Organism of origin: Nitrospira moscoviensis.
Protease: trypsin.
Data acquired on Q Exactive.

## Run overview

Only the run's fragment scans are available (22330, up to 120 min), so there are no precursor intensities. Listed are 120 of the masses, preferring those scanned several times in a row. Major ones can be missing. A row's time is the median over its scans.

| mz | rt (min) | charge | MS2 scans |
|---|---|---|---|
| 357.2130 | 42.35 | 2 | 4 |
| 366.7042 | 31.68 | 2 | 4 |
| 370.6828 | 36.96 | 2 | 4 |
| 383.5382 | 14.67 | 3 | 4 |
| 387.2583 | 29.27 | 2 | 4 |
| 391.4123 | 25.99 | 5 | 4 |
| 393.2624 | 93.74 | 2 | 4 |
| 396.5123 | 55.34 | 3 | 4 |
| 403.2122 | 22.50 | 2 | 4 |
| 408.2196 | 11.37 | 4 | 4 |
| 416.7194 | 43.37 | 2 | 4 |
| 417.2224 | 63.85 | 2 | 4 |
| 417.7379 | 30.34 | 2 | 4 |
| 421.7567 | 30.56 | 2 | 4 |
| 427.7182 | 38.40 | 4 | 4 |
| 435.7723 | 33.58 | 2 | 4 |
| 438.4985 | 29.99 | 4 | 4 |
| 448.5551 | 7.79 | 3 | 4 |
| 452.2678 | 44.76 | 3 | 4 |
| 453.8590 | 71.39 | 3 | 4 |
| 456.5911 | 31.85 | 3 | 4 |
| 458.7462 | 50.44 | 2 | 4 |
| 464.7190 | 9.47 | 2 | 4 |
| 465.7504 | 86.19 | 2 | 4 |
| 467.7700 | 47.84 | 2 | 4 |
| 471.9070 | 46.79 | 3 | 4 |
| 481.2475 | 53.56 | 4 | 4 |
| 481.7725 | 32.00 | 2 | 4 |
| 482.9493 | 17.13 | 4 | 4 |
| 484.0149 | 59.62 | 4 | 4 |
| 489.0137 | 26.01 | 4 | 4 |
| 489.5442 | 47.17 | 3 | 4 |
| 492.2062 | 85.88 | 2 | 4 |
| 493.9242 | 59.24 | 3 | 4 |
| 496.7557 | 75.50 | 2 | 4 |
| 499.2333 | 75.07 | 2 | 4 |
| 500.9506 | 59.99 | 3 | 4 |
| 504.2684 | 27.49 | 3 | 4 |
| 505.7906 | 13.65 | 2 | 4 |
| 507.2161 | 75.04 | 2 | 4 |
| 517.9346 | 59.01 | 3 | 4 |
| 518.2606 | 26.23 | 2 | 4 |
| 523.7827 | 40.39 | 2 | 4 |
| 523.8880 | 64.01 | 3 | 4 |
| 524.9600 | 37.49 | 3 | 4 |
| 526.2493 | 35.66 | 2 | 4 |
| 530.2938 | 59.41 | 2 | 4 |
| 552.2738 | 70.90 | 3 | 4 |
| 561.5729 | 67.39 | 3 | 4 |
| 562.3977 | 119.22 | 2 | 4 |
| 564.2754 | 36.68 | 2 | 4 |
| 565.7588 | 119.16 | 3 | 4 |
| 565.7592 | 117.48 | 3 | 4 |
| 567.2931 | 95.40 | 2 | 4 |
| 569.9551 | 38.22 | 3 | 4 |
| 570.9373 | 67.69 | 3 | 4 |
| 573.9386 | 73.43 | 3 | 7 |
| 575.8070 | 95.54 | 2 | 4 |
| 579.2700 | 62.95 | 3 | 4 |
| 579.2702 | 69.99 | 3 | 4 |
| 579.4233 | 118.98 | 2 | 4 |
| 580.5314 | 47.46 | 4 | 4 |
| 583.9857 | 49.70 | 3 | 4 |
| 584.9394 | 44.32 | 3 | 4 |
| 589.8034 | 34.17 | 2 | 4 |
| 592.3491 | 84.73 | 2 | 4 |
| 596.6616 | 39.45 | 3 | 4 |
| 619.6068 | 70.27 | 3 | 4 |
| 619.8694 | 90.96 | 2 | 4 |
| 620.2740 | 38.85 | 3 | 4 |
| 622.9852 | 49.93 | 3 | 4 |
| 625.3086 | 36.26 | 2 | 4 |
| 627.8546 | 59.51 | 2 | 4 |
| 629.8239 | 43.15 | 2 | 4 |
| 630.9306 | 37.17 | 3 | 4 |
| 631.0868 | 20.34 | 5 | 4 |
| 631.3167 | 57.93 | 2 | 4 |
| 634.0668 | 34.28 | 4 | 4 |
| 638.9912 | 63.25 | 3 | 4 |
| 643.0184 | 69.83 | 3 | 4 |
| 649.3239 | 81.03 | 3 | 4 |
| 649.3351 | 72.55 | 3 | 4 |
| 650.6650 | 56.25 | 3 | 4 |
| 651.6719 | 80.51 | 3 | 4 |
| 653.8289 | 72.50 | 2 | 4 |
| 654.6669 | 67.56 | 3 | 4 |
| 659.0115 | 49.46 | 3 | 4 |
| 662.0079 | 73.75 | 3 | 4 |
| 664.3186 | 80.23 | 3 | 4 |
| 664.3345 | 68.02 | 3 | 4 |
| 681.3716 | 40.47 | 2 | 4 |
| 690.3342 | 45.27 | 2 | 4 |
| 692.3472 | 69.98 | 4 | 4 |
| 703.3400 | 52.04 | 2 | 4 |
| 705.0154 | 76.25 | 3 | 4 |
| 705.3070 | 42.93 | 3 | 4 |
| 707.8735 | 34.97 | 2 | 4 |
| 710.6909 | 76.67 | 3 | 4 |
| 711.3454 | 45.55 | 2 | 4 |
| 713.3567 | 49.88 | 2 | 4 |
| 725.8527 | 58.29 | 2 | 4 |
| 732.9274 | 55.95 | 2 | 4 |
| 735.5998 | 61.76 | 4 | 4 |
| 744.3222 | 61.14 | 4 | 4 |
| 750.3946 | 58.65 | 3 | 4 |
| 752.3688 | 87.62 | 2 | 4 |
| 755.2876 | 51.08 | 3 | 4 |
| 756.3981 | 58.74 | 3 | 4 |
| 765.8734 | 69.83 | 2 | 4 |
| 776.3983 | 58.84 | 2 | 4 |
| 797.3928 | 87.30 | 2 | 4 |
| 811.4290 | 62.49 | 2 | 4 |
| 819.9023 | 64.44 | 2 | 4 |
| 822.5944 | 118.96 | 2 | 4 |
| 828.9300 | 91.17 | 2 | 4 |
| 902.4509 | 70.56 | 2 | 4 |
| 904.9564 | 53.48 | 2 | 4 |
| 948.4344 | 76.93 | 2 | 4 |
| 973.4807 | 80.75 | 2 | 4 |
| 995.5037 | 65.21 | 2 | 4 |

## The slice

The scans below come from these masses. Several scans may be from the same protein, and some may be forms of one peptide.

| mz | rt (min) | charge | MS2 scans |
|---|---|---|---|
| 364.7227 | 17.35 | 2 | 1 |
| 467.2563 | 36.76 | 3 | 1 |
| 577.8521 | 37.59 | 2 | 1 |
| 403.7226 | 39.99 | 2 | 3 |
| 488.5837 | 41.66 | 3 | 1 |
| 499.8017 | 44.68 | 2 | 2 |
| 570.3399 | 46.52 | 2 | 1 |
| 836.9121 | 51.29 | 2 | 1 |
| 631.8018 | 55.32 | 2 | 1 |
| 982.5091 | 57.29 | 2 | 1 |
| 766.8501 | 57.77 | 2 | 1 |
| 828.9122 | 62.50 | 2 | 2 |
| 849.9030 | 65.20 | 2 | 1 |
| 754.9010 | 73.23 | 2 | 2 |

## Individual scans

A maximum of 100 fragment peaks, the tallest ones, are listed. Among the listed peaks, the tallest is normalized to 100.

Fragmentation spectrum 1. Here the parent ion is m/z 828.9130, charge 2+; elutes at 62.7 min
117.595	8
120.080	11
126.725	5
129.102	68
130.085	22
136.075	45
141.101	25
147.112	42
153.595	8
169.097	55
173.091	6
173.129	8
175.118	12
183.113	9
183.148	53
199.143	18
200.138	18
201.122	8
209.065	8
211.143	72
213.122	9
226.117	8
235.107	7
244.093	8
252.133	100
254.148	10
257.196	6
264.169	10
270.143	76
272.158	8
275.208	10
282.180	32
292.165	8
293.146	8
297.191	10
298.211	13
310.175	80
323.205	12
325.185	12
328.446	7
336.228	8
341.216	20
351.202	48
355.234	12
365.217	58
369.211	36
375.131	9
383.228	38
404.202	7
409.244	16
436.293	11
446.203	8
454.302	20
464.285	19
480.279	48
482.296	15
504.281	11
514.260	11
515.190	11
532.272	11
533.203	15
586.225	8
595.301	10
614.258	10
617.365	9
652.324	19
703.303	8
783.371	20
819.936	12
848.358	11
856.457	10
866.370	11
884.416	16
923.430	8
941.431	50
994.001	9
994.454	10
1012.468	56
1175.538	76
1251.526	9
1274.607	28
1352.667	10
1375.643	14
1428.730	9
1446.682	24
Assignment: LPATVYAGTMGDAVYK
Assignment confidence: very strong
Not ruled out: -
Peak assignments:
| m/z | ion |
|---|---|
| 129.102 | y1-H2O |
| 130.085 | y1-NH3 |
| 136.075 | imm(Y) |
| 141.101 | int PA-CO |
| 147.112 | y1 |
| 169.097 | int PA |
| 173.091 | int AT |
| 173.129 | int TV-CO |
| 183.113 | int TV-H2O |
| 183.148 | a2 |
| 201.122 | int TV |
| 211.143 | b2 |
| 235.107 | int YA |
| 244.093 | int GDA |
| 252.133 | int PAT-H2O |
| 254.148 | int ATV-H2O |
| 264.169 | b3-H2O |
| 270.143 | int PAT |
| 272.158 | int ATV |
| 282.180 | b3 |
| 292.165 | y2-H2O |
| 293.146 | y2-NH3 |
| 310.175 | y2 |
| 355.234 | a4 |
| 365.217 | b4-H2O |
| 369.211 | int PATV |
| 375.131 | int MGDA |
| 383.228 | b4 |
| 409.244 | y3 |
| 454.302 | a5 |
| 464.285 | b5-H2O |
| 480.279 | y4 |
| 482.296 | b5 |
| 532.272 | int PATVY |
| 595.301 | y5 |
| 652.324 | y6 |
| 783.371 | y7 |
| 856.457 | b9-H2O |
| 884.416 | y8 |
| 923.430 | y9-H2O |
| 941.431 | y9 |
| 994.454 | y10-H2O |
| 1012.468 | y10 |
| 1175.538 | y11 |
| 1274.607 | y12 |
| 1375.643 | y13 |
| 1446.682 | y14 |

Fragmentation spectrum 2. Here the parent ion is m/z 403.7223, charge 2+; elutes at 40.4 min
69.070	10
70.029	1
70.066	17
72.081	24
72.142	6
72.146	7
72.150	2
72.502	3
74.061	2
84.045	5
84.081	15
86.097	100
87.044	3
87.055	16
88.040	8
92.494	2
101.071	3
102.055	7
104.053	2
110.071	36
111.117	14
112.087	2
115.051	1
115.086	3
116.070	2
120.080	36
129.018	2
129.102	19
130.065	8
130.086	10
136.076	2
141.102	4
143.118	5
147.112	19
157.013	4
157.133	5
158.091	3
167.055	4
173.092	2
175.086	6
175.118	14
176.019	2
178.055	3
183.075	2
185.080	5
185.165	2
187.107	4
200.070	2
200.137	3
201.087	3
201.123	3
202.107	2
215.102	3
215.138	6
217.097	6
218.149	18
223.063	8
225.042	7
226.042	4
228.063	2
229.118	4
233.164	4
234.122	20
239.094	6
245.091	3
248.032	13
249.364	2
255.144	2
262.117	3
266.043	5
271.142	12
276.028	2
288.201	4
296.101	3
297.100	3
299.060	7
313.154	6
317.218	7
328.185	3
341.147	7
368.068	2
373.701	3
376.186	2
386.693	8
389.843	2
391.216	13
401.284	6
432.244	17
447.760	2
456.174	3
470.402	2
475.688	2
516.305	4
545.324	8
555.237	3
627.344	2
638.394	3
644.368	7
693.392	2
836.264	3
Assignment: NFLDVAK
Assignment confidence: very strong
Not ruled out: -
Peak assignments:
| m/z | ion |
|---|---|
| 72.081 | imm(V) |
| 84.081 | imm(K-NH3) |
| 86.097 | imm(L/I) |
| 87.055 | a1 |
| 88.040 | imm(D) |
| 120.080 | imm(F) |
| 129.102 | y1-H2O |
| 130.086 | y1-NH3 |
| 147.112 | y1 |
| 200.137 | y2-H2O |
| 201.123 | y2-NH3 |
| 218.149 | y2 |
| 234.122 | a2 |
| 245.091 | b2-NH3 |
| 262.117 | b2 |
| 317.218 | y3 |
| 328.185 | int LDV |
| 376.186 | int FLD |
| 432.244 | y4 |
| 545.324 | y5 |

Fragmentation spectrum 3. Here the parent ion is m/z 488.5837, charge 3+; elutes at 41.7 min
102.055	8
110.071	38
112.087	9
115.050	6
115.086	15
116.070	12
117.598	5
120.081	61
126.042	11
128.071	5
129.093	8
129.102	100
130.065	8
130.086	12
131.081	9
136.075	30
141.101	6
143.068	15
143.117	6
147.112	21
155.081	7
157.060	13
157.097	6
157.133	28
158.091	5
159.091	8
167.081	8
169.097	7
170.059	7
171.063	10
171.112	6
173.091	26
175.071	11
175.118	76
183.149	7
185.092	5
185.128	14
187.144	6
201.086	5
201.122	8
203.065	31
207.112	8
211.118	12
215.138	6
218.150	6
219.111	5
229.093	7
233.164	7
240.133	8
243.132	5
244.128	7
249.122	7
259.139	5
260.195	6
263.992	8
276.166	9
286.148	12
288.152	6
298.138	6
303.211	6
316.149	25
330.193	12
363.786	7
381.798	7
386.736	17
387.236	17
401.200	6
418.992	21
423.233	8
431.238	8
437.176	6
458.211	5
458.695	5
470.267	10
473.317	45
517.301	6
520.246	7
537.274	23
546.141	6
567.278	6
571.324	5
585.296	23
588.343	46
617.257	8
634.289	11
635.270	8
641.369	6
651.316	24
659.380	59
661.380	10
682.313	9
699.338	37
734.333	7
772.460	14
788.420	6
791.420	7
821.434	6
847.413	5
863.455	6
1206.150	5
Assignment: none found

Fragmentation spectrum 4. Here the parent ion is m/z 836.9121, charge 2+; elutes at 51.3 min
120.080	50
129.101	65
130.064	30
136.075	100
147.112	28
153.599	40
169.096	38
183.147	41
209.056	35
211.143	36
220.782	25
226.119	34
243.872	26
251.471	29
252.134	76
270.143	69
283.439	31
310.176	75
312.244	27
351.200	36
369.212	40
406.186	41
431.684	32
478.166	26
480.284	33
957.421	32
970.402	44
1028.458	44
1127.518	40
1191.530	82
Relative to scan 1, this peptide measures about 16.00 Da heavier. Shared peaks include scan 1's b2, y1, y2 and y4. Shifted by that mass: that scan's y9 to 957.421, y10 to 1028.458, y11 to 1191.530.
Assignment: LPATVYAGTM(ox)GDAVYK
Assignment confidence: strong
Not ruled out: -
Peak assignments:
| m/z | ion |
|---|---|
| 129.101 | y1-H2O |
| 136.075 | imm(Y) |
| 147.112 | y1 |
| 183.147 | a2 |
| 211.143 | b2 |
| 252.134 | int PAT-H2O |
| 270.143 | int PAT |
| 310.176 | y2 |
| 369.212 | int PATV |
| 480.284 | y4 |
| 957.421 | y9 |
| 1028.458 | y10 |
| 1191.530 | y11 |

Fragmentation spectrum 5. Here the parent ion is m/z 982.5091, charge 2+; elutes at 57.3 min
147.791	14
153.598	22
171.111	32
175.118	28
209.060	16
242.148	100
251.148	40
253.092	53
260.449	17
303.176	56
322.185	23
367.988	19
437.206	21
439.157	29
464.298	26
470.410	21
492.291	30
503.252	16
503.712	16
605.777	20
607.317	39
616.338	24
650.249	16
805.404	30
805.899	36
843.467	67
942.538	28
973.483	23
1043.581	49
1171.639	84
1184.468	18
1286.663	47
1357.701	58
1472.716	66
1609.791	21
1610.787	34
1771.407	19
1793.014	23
Assignment: AVALHDADGATVGAVLAEQR
Assignment confidence: very strong
Not ruled out: -
Peak assignments:
| m/z | ion |
|---|---|
| 171.111 | b2 |
| 175.118 | y1 |
| 242.148 | b3 |
| 251.148 | int LH |
| 253.092 | int HD |
| 303.176 | y2 |
| 322.185 | int ALH |
| 439.157 | int HDAD |
| 464.298 | a5 |
| 492.291 | b5 |
| 503.252 | y4 |
| 607.317 | b6 |
| 616.338 | y5 |
| 805.404 | y16^2 |
| 805.899 | y16^2 iso1 |
| 843.467 | y8 |
| 942.538 | y9 |
| 1043.581 | y10 |
| 1171.639 | y12 |
| 1286.663 | y13 |
| 1357.701 | y14 |
| 1472.716 | y15 |
| 1609.791 | y16 |
| 1610.787 | y16 iso1 |

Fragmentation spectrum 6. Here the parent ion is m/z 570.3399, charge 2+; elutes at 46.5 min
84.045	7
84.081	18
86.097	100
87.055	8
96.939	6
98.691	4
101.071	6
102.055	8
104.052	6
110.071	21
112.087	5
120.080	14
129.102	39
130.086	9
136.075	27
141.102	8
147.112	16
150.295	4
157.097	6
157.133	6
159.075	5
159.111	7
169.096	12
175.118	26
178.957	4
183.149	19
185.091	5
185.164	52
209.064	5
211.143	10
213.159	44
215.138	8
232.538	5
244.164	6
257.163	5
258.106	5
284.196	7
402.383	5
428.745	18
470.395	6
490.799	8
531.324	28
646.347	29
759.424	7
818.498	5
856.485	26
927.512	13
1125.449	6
Assignment: VLAPIDGTVVR
Assignment confidence: very strong
Not ruled out: -
Peak assignments:
| m/z | ion |
|---|---|
| 86.097 | imm(L/I) |
| 112.087 | imm(R-NH3) |
| 141.102 | int AP-CO |
| 159.075 | int GT |
| 169.096 | int AP |
| 175.118 | y1 |
| 183.149 | int PI-CO |
| 185.164 | a2 |
| 211.143 | int PI |
| 213.159 | b2 |
| 257.163 | y2-NH3 |
| 284.196 | b3 |
| 428.745 | y8^2 |
| 531.324 | y5 |
| 646.347 | y6 |
| 759.424 | y7 |
| 856.485 | y8 |
| 927.512 | y9 |

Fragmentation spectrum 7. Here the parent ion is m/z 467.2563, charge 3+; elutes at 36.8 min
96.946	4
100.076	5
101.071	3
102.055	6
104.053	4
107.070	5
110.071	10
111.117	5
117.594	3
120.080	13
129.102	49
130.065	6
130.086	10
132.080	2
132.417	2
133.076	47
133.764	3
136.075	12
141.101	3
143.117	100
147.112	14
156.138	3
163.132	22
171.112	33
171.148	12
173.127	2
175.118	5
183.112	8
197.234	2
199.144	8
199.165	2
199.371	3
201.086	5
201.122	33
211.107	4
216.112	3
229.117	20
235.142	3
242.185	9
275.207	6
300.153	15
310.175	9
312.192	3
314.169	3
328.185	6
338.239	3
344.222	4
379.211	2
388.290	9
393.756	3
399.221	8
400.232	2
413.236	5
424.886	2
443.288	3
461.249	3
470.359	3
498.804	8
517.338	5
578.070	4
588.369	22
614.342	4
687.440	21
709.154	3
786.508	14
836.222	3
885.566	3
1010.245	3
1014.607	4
Assignment: not identified

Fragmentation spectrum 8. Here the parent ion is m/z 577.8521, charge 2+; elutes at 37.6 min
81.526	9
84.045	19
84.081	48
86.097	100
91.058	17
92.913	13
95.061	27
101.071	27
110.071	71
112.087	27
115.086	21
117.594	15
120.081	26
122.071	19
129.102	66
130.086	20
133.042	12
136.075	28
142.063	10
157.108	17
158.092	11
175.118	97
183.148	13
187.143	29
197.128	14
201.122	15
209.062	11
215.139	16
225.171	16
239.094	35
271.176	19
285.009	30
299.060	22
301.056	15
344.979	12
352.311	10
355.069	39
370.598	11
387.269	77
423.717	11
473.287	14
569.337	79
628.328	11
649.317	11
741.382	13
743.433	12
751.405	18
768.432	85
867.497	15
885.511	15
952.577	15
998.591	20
Assignment: RIAAQLDVIR
Assignment confidence: very strong
Not ruled out: -
Peak assignments:
| m/z | ion |
|---|---|
| 84.045 | imm(Q-NH3) |
| 86.097 | imm(L/I) |
| 101.071 | imm(Q) |
| 112.087 | imm(R-NH3) |
| 157.108 | y1-H2O |
| 158.092 | y1-NH3 |
| 175.118 | y1 |
| 271.176 | y2-NH3 |
| 387.269 | y3 |
| 569.337 | p-NH3^2 |
| 743.433 | y6 |
| 751.405 | b7-NH3 |
| 768.432 | b7 |
| 867.497 | b8 |
| 885.511 | y8 |
| 998.591 | y9 |

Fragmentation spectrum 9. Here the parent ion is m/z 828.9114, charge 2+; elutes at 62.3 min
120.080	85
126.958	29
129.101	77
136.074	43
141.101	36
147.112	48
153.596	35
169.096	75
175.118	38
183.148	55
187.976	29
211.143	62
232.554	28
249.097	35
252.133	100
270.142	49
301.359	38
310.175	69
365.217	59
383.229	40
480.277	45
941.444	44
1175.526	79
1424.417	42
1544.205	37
Same precursor as scan 1 and at about the same time. The peaks in common include that scan's b2, b4, y1, y2, y4, y9 and y11.
Assignment: LPATVYAGTMGDAVYK
Assignment confidence: strong
Not ruled out: -
Peak assignments:
| m/z | ion |
|---|---|
| 129.101 | y1-H2O |
| 136.074 | imm(Y) |
| 141.101 | int PA-CO |
| 147.112 | y1 |
| 169.096 | int PA |
| 183.148 | a2 |
| 211.143 | b2 |
| 252.133 | int PAT-H2O |
| 270.142 | int PAT |
| 310.175 | y2 |
| 365.217 | b4-H2O |
| 383.229 | b4 |
| 480.277 | y4 |
| 941.444 | y9 |
| 1175.526 | y11 |

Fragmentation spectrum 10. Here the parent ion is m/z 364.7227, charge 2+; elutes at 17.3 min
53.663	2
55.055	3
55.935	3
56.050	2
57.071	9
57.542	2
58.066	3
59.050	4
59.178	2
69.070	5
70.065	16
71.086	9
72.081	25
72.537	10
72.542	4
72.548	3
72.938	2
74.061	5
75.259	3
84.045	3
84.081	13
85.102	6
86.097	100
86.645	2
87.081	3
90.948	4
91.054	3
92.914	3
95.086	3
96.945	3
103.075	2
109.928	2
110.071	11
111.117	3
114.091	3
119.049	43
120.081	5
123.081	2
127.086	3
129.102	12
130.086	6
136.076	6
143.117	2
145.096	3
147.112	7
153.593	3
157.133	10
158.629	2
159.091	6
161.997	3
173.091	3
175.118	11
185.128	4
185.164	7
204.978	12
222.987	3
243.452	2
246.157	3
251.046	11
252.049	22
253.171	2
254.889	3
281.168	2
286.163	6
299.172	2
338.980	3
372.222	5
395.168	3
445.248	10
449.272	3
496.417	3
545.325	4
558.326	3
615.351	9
Assignment: LGLAQAR
Assignment confidence: very strong
Not ruled out: -
Peak assignments:
| m/z | ion |
|---|---|
| 84.045 | imm(Q-NH3) |
| 86.097 | imm(L/I) |
| 143.117 | a2 |
| 175.118 | y1 |
| 246.157 | y2 |
| 445.248 | y4 |
| 558.326 | y5 |
| 615.351 | y6 |

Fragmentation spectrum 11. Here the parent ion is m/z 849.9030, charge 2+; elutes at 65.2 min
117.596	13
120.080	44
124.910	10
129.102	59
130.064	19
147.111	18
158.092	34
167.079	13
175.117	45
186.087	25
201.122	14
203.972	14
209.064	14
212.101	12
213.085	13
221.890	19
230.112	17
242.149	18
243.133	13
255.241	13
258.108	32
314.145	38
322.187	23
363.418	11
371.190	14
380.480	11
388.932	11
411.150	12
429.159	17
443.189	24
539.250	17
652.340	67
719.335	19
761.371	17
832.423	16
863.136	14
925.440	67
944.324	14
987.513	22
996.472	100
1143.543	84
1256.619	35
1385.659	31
Assignment: NAQELFAGTN(deam)GSGLYR
Assignment confidence: strong
Not ruled out: -
Peak assignments:
| m/z | ion |
|---|---|
| 120.080 | imm(F) |
| 158.092 | a2 |
| 175.117 | y1 |
| 186.087 | b2 |
| 212.101 | int AGT-H2O |
| 230.112 | int AGT |
| 243.133 | int EL |
| 258.108 | int QE |
| 314.145 | b3 |
| 371.190 | int QEL |
| 443.189 | b4 |
| 539.250 | b5-NH3 |
| 652.340 | y6 |
| 925.440 | y9 |
| 996.472 | y10 |
| 1143.543 | y11 |
| 1256.619 | y12 |
| 1385.659 | y13 |

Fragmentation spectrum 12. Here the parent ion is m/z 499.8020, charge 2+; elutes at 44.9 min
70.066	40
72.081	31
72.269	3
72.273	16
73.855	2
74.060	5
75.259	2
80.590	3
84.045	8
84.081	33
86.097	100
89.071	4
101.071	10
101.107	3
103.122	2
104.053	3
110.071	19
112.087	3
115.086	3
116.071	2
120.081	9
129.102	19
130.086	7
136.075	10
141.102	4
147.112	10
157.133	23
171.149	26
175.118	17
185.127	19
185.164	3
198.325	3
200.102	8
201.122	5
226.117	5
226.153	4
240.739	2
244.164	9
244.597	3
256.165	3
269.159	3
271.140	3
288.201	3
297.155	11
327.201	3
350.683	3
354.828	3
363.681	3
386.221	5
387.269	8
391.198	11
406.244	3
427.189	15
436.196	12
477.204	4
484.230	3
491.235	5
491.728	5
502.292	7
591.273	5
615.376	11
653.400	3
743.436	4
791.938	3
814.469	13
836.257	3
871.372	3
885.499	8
Compared with scan 8, this peptide measures about 156.10 Da lighter. The peaks in common include that scan's y1, y3, y6 and y8.
Assignment: IAAQLDVIR
Assignment confidence: very strong
Not ruled out: -
Peak assignments:
| m/z | ion |
|---|---|
| 72.081 | imm(V) |
| 84.045 | imm(Q-NH3) |
| 86.097 | imm(L/I) |
| 101.071 | imm(Q) |
| 112.087 | imm(R-NH3) |
| 157.133 | a2 |
| 175.118 | y1 |
| 185.127 | b2 |
| 256.165 | b3 |
| 271.140 | int AAQ |
| 288.201 | y2 |
| 387.269 | y3 |
| 502.292 | y4 |
| 615.376 | y5 |
| 743.436 | y6 |
| 814.469 | y7 |
| 885.499 | y8 |

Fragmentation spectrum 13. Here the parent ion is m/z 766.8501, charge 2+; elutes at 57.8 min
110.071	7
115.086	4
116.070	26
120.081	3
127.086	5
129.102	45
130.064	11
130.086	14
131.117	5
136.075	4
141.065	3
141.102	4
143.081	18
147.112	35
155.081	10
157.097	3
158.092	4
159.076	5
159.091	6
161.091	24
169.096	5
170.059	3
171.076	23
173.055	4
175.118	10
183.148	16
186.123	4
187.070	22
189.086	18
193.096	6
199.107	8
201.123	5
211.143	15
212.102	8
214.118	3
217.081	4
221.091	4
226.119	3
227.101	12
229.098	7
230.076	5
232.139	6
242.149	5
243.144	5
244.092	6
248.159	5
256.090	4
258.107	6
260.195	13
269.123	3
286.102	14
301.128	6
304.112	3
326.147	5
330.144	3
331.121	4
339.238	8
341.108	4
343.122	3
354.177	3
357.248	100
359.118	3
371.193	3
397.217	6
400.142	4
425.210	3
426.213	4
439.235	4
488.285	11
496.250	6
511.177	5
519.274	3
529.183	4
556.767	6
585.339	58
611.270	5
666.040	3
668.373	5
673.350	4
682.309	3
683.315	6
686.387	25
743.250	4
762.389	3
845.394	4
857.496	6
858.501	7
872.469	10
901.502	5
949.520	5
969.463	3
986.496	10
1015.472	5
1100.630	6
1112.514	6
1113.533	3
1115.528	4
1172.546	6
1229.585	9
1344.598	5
Assignment: STDGGENWTPMPLK
Assignment confidence: very strong
Not ruled out: -
Peak assignments:
| m/z | ion |
|---|---|
| 129.102 | y1-H2O |
| 130.086 | y1-NH3 |
| 147.112 | y1 |
| 159.076 | int GE-CO |
| 159.091 | imm(W) |
| 161.091 | a2 |
| 171.076 | b2-H2O |
| 173.055 | int DG |
| 183.148 | int PL-CO |
| 187.070 | int GE |
| 189.086 | b2 |
| 199.107 | int TP |
| 211.143 | int PL |
| 217.081 | int TD |
| 229.098 | int PM |
| 230.076 | int DGG |
| 244.092 | int EN |
| 260.195 | y2 |
| 286.102 | b3-H2O |
| 301.128 | int NW |
| 304.112 | b3 |
| 330.144 | int TPM |
| 331.121 | int TDGG |
| 339.238 | y3-H2O |
| 343.122 | b4-H2O |
| 357.248 | y3 |
| 359.118 | int DGGE |
| 400.142 | b5-H2O |
| 439.235 | int PMPL |
| 488.285 | y4 |
| 529.183 | b6-H2O |
| 585.339 | y5 |
| 668.373 | y6-H2O |
| 686.387 | y6 |
| 872.469 | y7 |
| 1229.585 | y11 |

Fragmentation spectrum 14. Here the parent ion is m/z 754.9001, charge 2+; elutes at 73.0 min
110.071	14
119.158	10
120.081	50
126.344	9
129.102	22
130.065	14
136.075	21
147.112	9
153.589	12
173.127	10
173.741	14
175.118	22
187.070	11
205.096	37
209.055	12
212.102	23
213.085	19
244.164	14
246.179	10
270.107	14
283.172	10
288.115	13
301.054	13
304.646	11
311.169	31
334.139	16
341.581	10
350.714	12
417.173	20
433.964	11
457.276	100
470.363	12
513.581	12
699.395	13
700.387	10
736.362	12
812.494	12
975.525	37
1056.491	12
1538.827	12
Assignment: FGETVYLLEPNVK
Assignment confidence: very strong
Not ruled out: -
Peak assignments:
| m/z | ion |
|---|---|
| 120.081 | imm(F) |
| 129.102 | y1-H2O |
| 136.075 | imm(Y) |
| 147.112 | y1 |
| 205.096 | b2 |
| 246.179 | y2 |
| 270.107 | int GET-H2O |
| 288.115 | int GET |
| 311.169 | int PNV |
| 334.139 | b3 |
| 417.173 | b4-H2O |
| 457.276 | y4 |
| 699.395 | y6 |
| 812.494 | y7 |
| 975.525 | y8 |

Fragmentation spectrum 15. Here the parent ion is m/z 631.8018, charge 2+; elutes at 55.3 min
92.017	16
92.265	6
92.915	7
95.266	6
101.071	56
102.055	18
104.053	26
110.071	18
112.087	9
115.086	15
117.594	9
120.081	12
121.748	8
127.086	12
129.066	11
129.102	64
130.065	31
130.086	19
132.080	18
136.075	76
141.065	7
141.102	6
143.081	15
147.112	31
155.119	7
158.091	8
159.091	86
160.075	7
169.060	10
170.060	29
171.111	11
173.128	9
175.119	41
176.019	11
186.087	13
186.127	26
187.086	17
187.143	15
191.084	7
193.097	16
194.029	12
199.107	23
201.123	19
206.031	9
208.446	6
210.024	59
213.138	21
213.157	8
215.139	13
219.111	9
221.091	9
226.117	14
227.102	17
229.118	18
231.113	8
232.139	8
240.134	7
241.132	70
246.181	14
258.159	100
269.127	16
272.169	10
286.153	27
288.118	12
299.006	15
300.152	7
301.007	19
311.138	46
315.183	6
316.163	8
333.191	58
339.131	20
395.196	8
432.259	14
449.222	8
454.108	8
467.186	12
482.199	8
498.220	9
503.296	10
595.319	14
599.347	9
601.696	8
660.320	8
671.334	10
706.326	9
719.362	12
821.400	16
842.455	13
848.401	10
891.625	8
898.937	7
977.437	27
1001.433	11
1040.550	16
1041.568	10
Assignment: WVEESEAVWK
Assignment confidence: very strong
Not ruled out: -
Peak assignments:
| m/z | ion |
|---|---|
| 102.055 | imm(E) |
| 129.102 | y1-H2O |
| 130.086 | y1-NH3 |
| 147.112 | y1 |
| 159.091 | imm(W) |
| 258.159 | a2 |
| 286.153 | b2 |
| 288.118 | int SEA |
| 300.152 | int EAV |
| 315.183 | y2-H2O |
| 316.163 | y2-NH3 |
| 333.191 | y2 |
| 432.259 | y3 |
| 503.296 | y4 |
| 719.362 | y6 |

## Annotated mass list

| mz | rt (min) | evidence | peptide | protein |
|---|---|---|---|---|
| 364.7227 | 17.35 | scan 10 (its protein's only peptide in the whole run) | LGLAQAR | Haem-binding uptake Tiki superfamily ChaN domain-containing protein (A0A0K2G6V1) (rests on one peptide) |
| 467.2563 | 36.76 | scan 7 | unassigned | - |
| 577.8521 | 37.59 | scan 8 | RIAAQLDVIR | glnD |
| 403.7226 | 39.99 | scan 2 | NFLDVAK | Response regulator, CheY like (A0A0K2GDA1) |
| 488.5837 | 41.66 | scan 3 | unassigned | - |
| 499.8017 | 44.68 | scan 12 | IAAQLDVIR | glnD |
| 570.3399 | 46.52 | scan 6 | VLAPIDGTVVR | Putative Efflux transporter, membrane fusion protein (A0A0K2GIH5) |
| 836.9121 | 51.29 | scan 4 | LPATVYAGTM(ox)GDAVYK | BNR repeat protein (A0A0K2G7F3) |
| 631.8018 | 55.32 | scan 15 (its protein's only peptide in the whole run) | WVEESEAVWK | Serine aminopeptidase S33 domain-containing protein (A0A0K2GKR5) (rests on one peptide) |
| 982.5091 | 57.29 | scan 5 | AVALHDADGATVGAVLAEQR | glnD |
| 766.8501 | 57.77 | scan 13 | STDGGENWTPMPLK | BNR repeat protein (A0A0K2G7F3) |
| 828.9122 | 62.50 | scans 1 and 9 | LPATVYAGTMGDAVYK | BNR repeat protein (A0A0K2G7F3) |
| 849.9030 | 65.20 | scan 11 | NAQELFAGTN(deam)GSGLYR | BNR repeat protein (A0A0K2G7F3) |
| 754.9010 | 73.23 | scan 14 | FGETVYLLEPNVK | glnD |

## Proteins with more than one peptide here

- Scans 1, 4, 9, 11 and 13: 3 peptides of BNR repeat protein (NITMOv2_0429, A0A0K2G7F3). These scans cover residues 87-102 and 315-344 of its 352 residues.
- Scans 5, 8, 12 and 14: 4 peptides of Bifunctional uridylyltransferase/uridylyl-removing enzyme (glnD, A0A0K2GAR8). These scans cover residues 6-25, 198-210 and 668-677 of its 891 residues.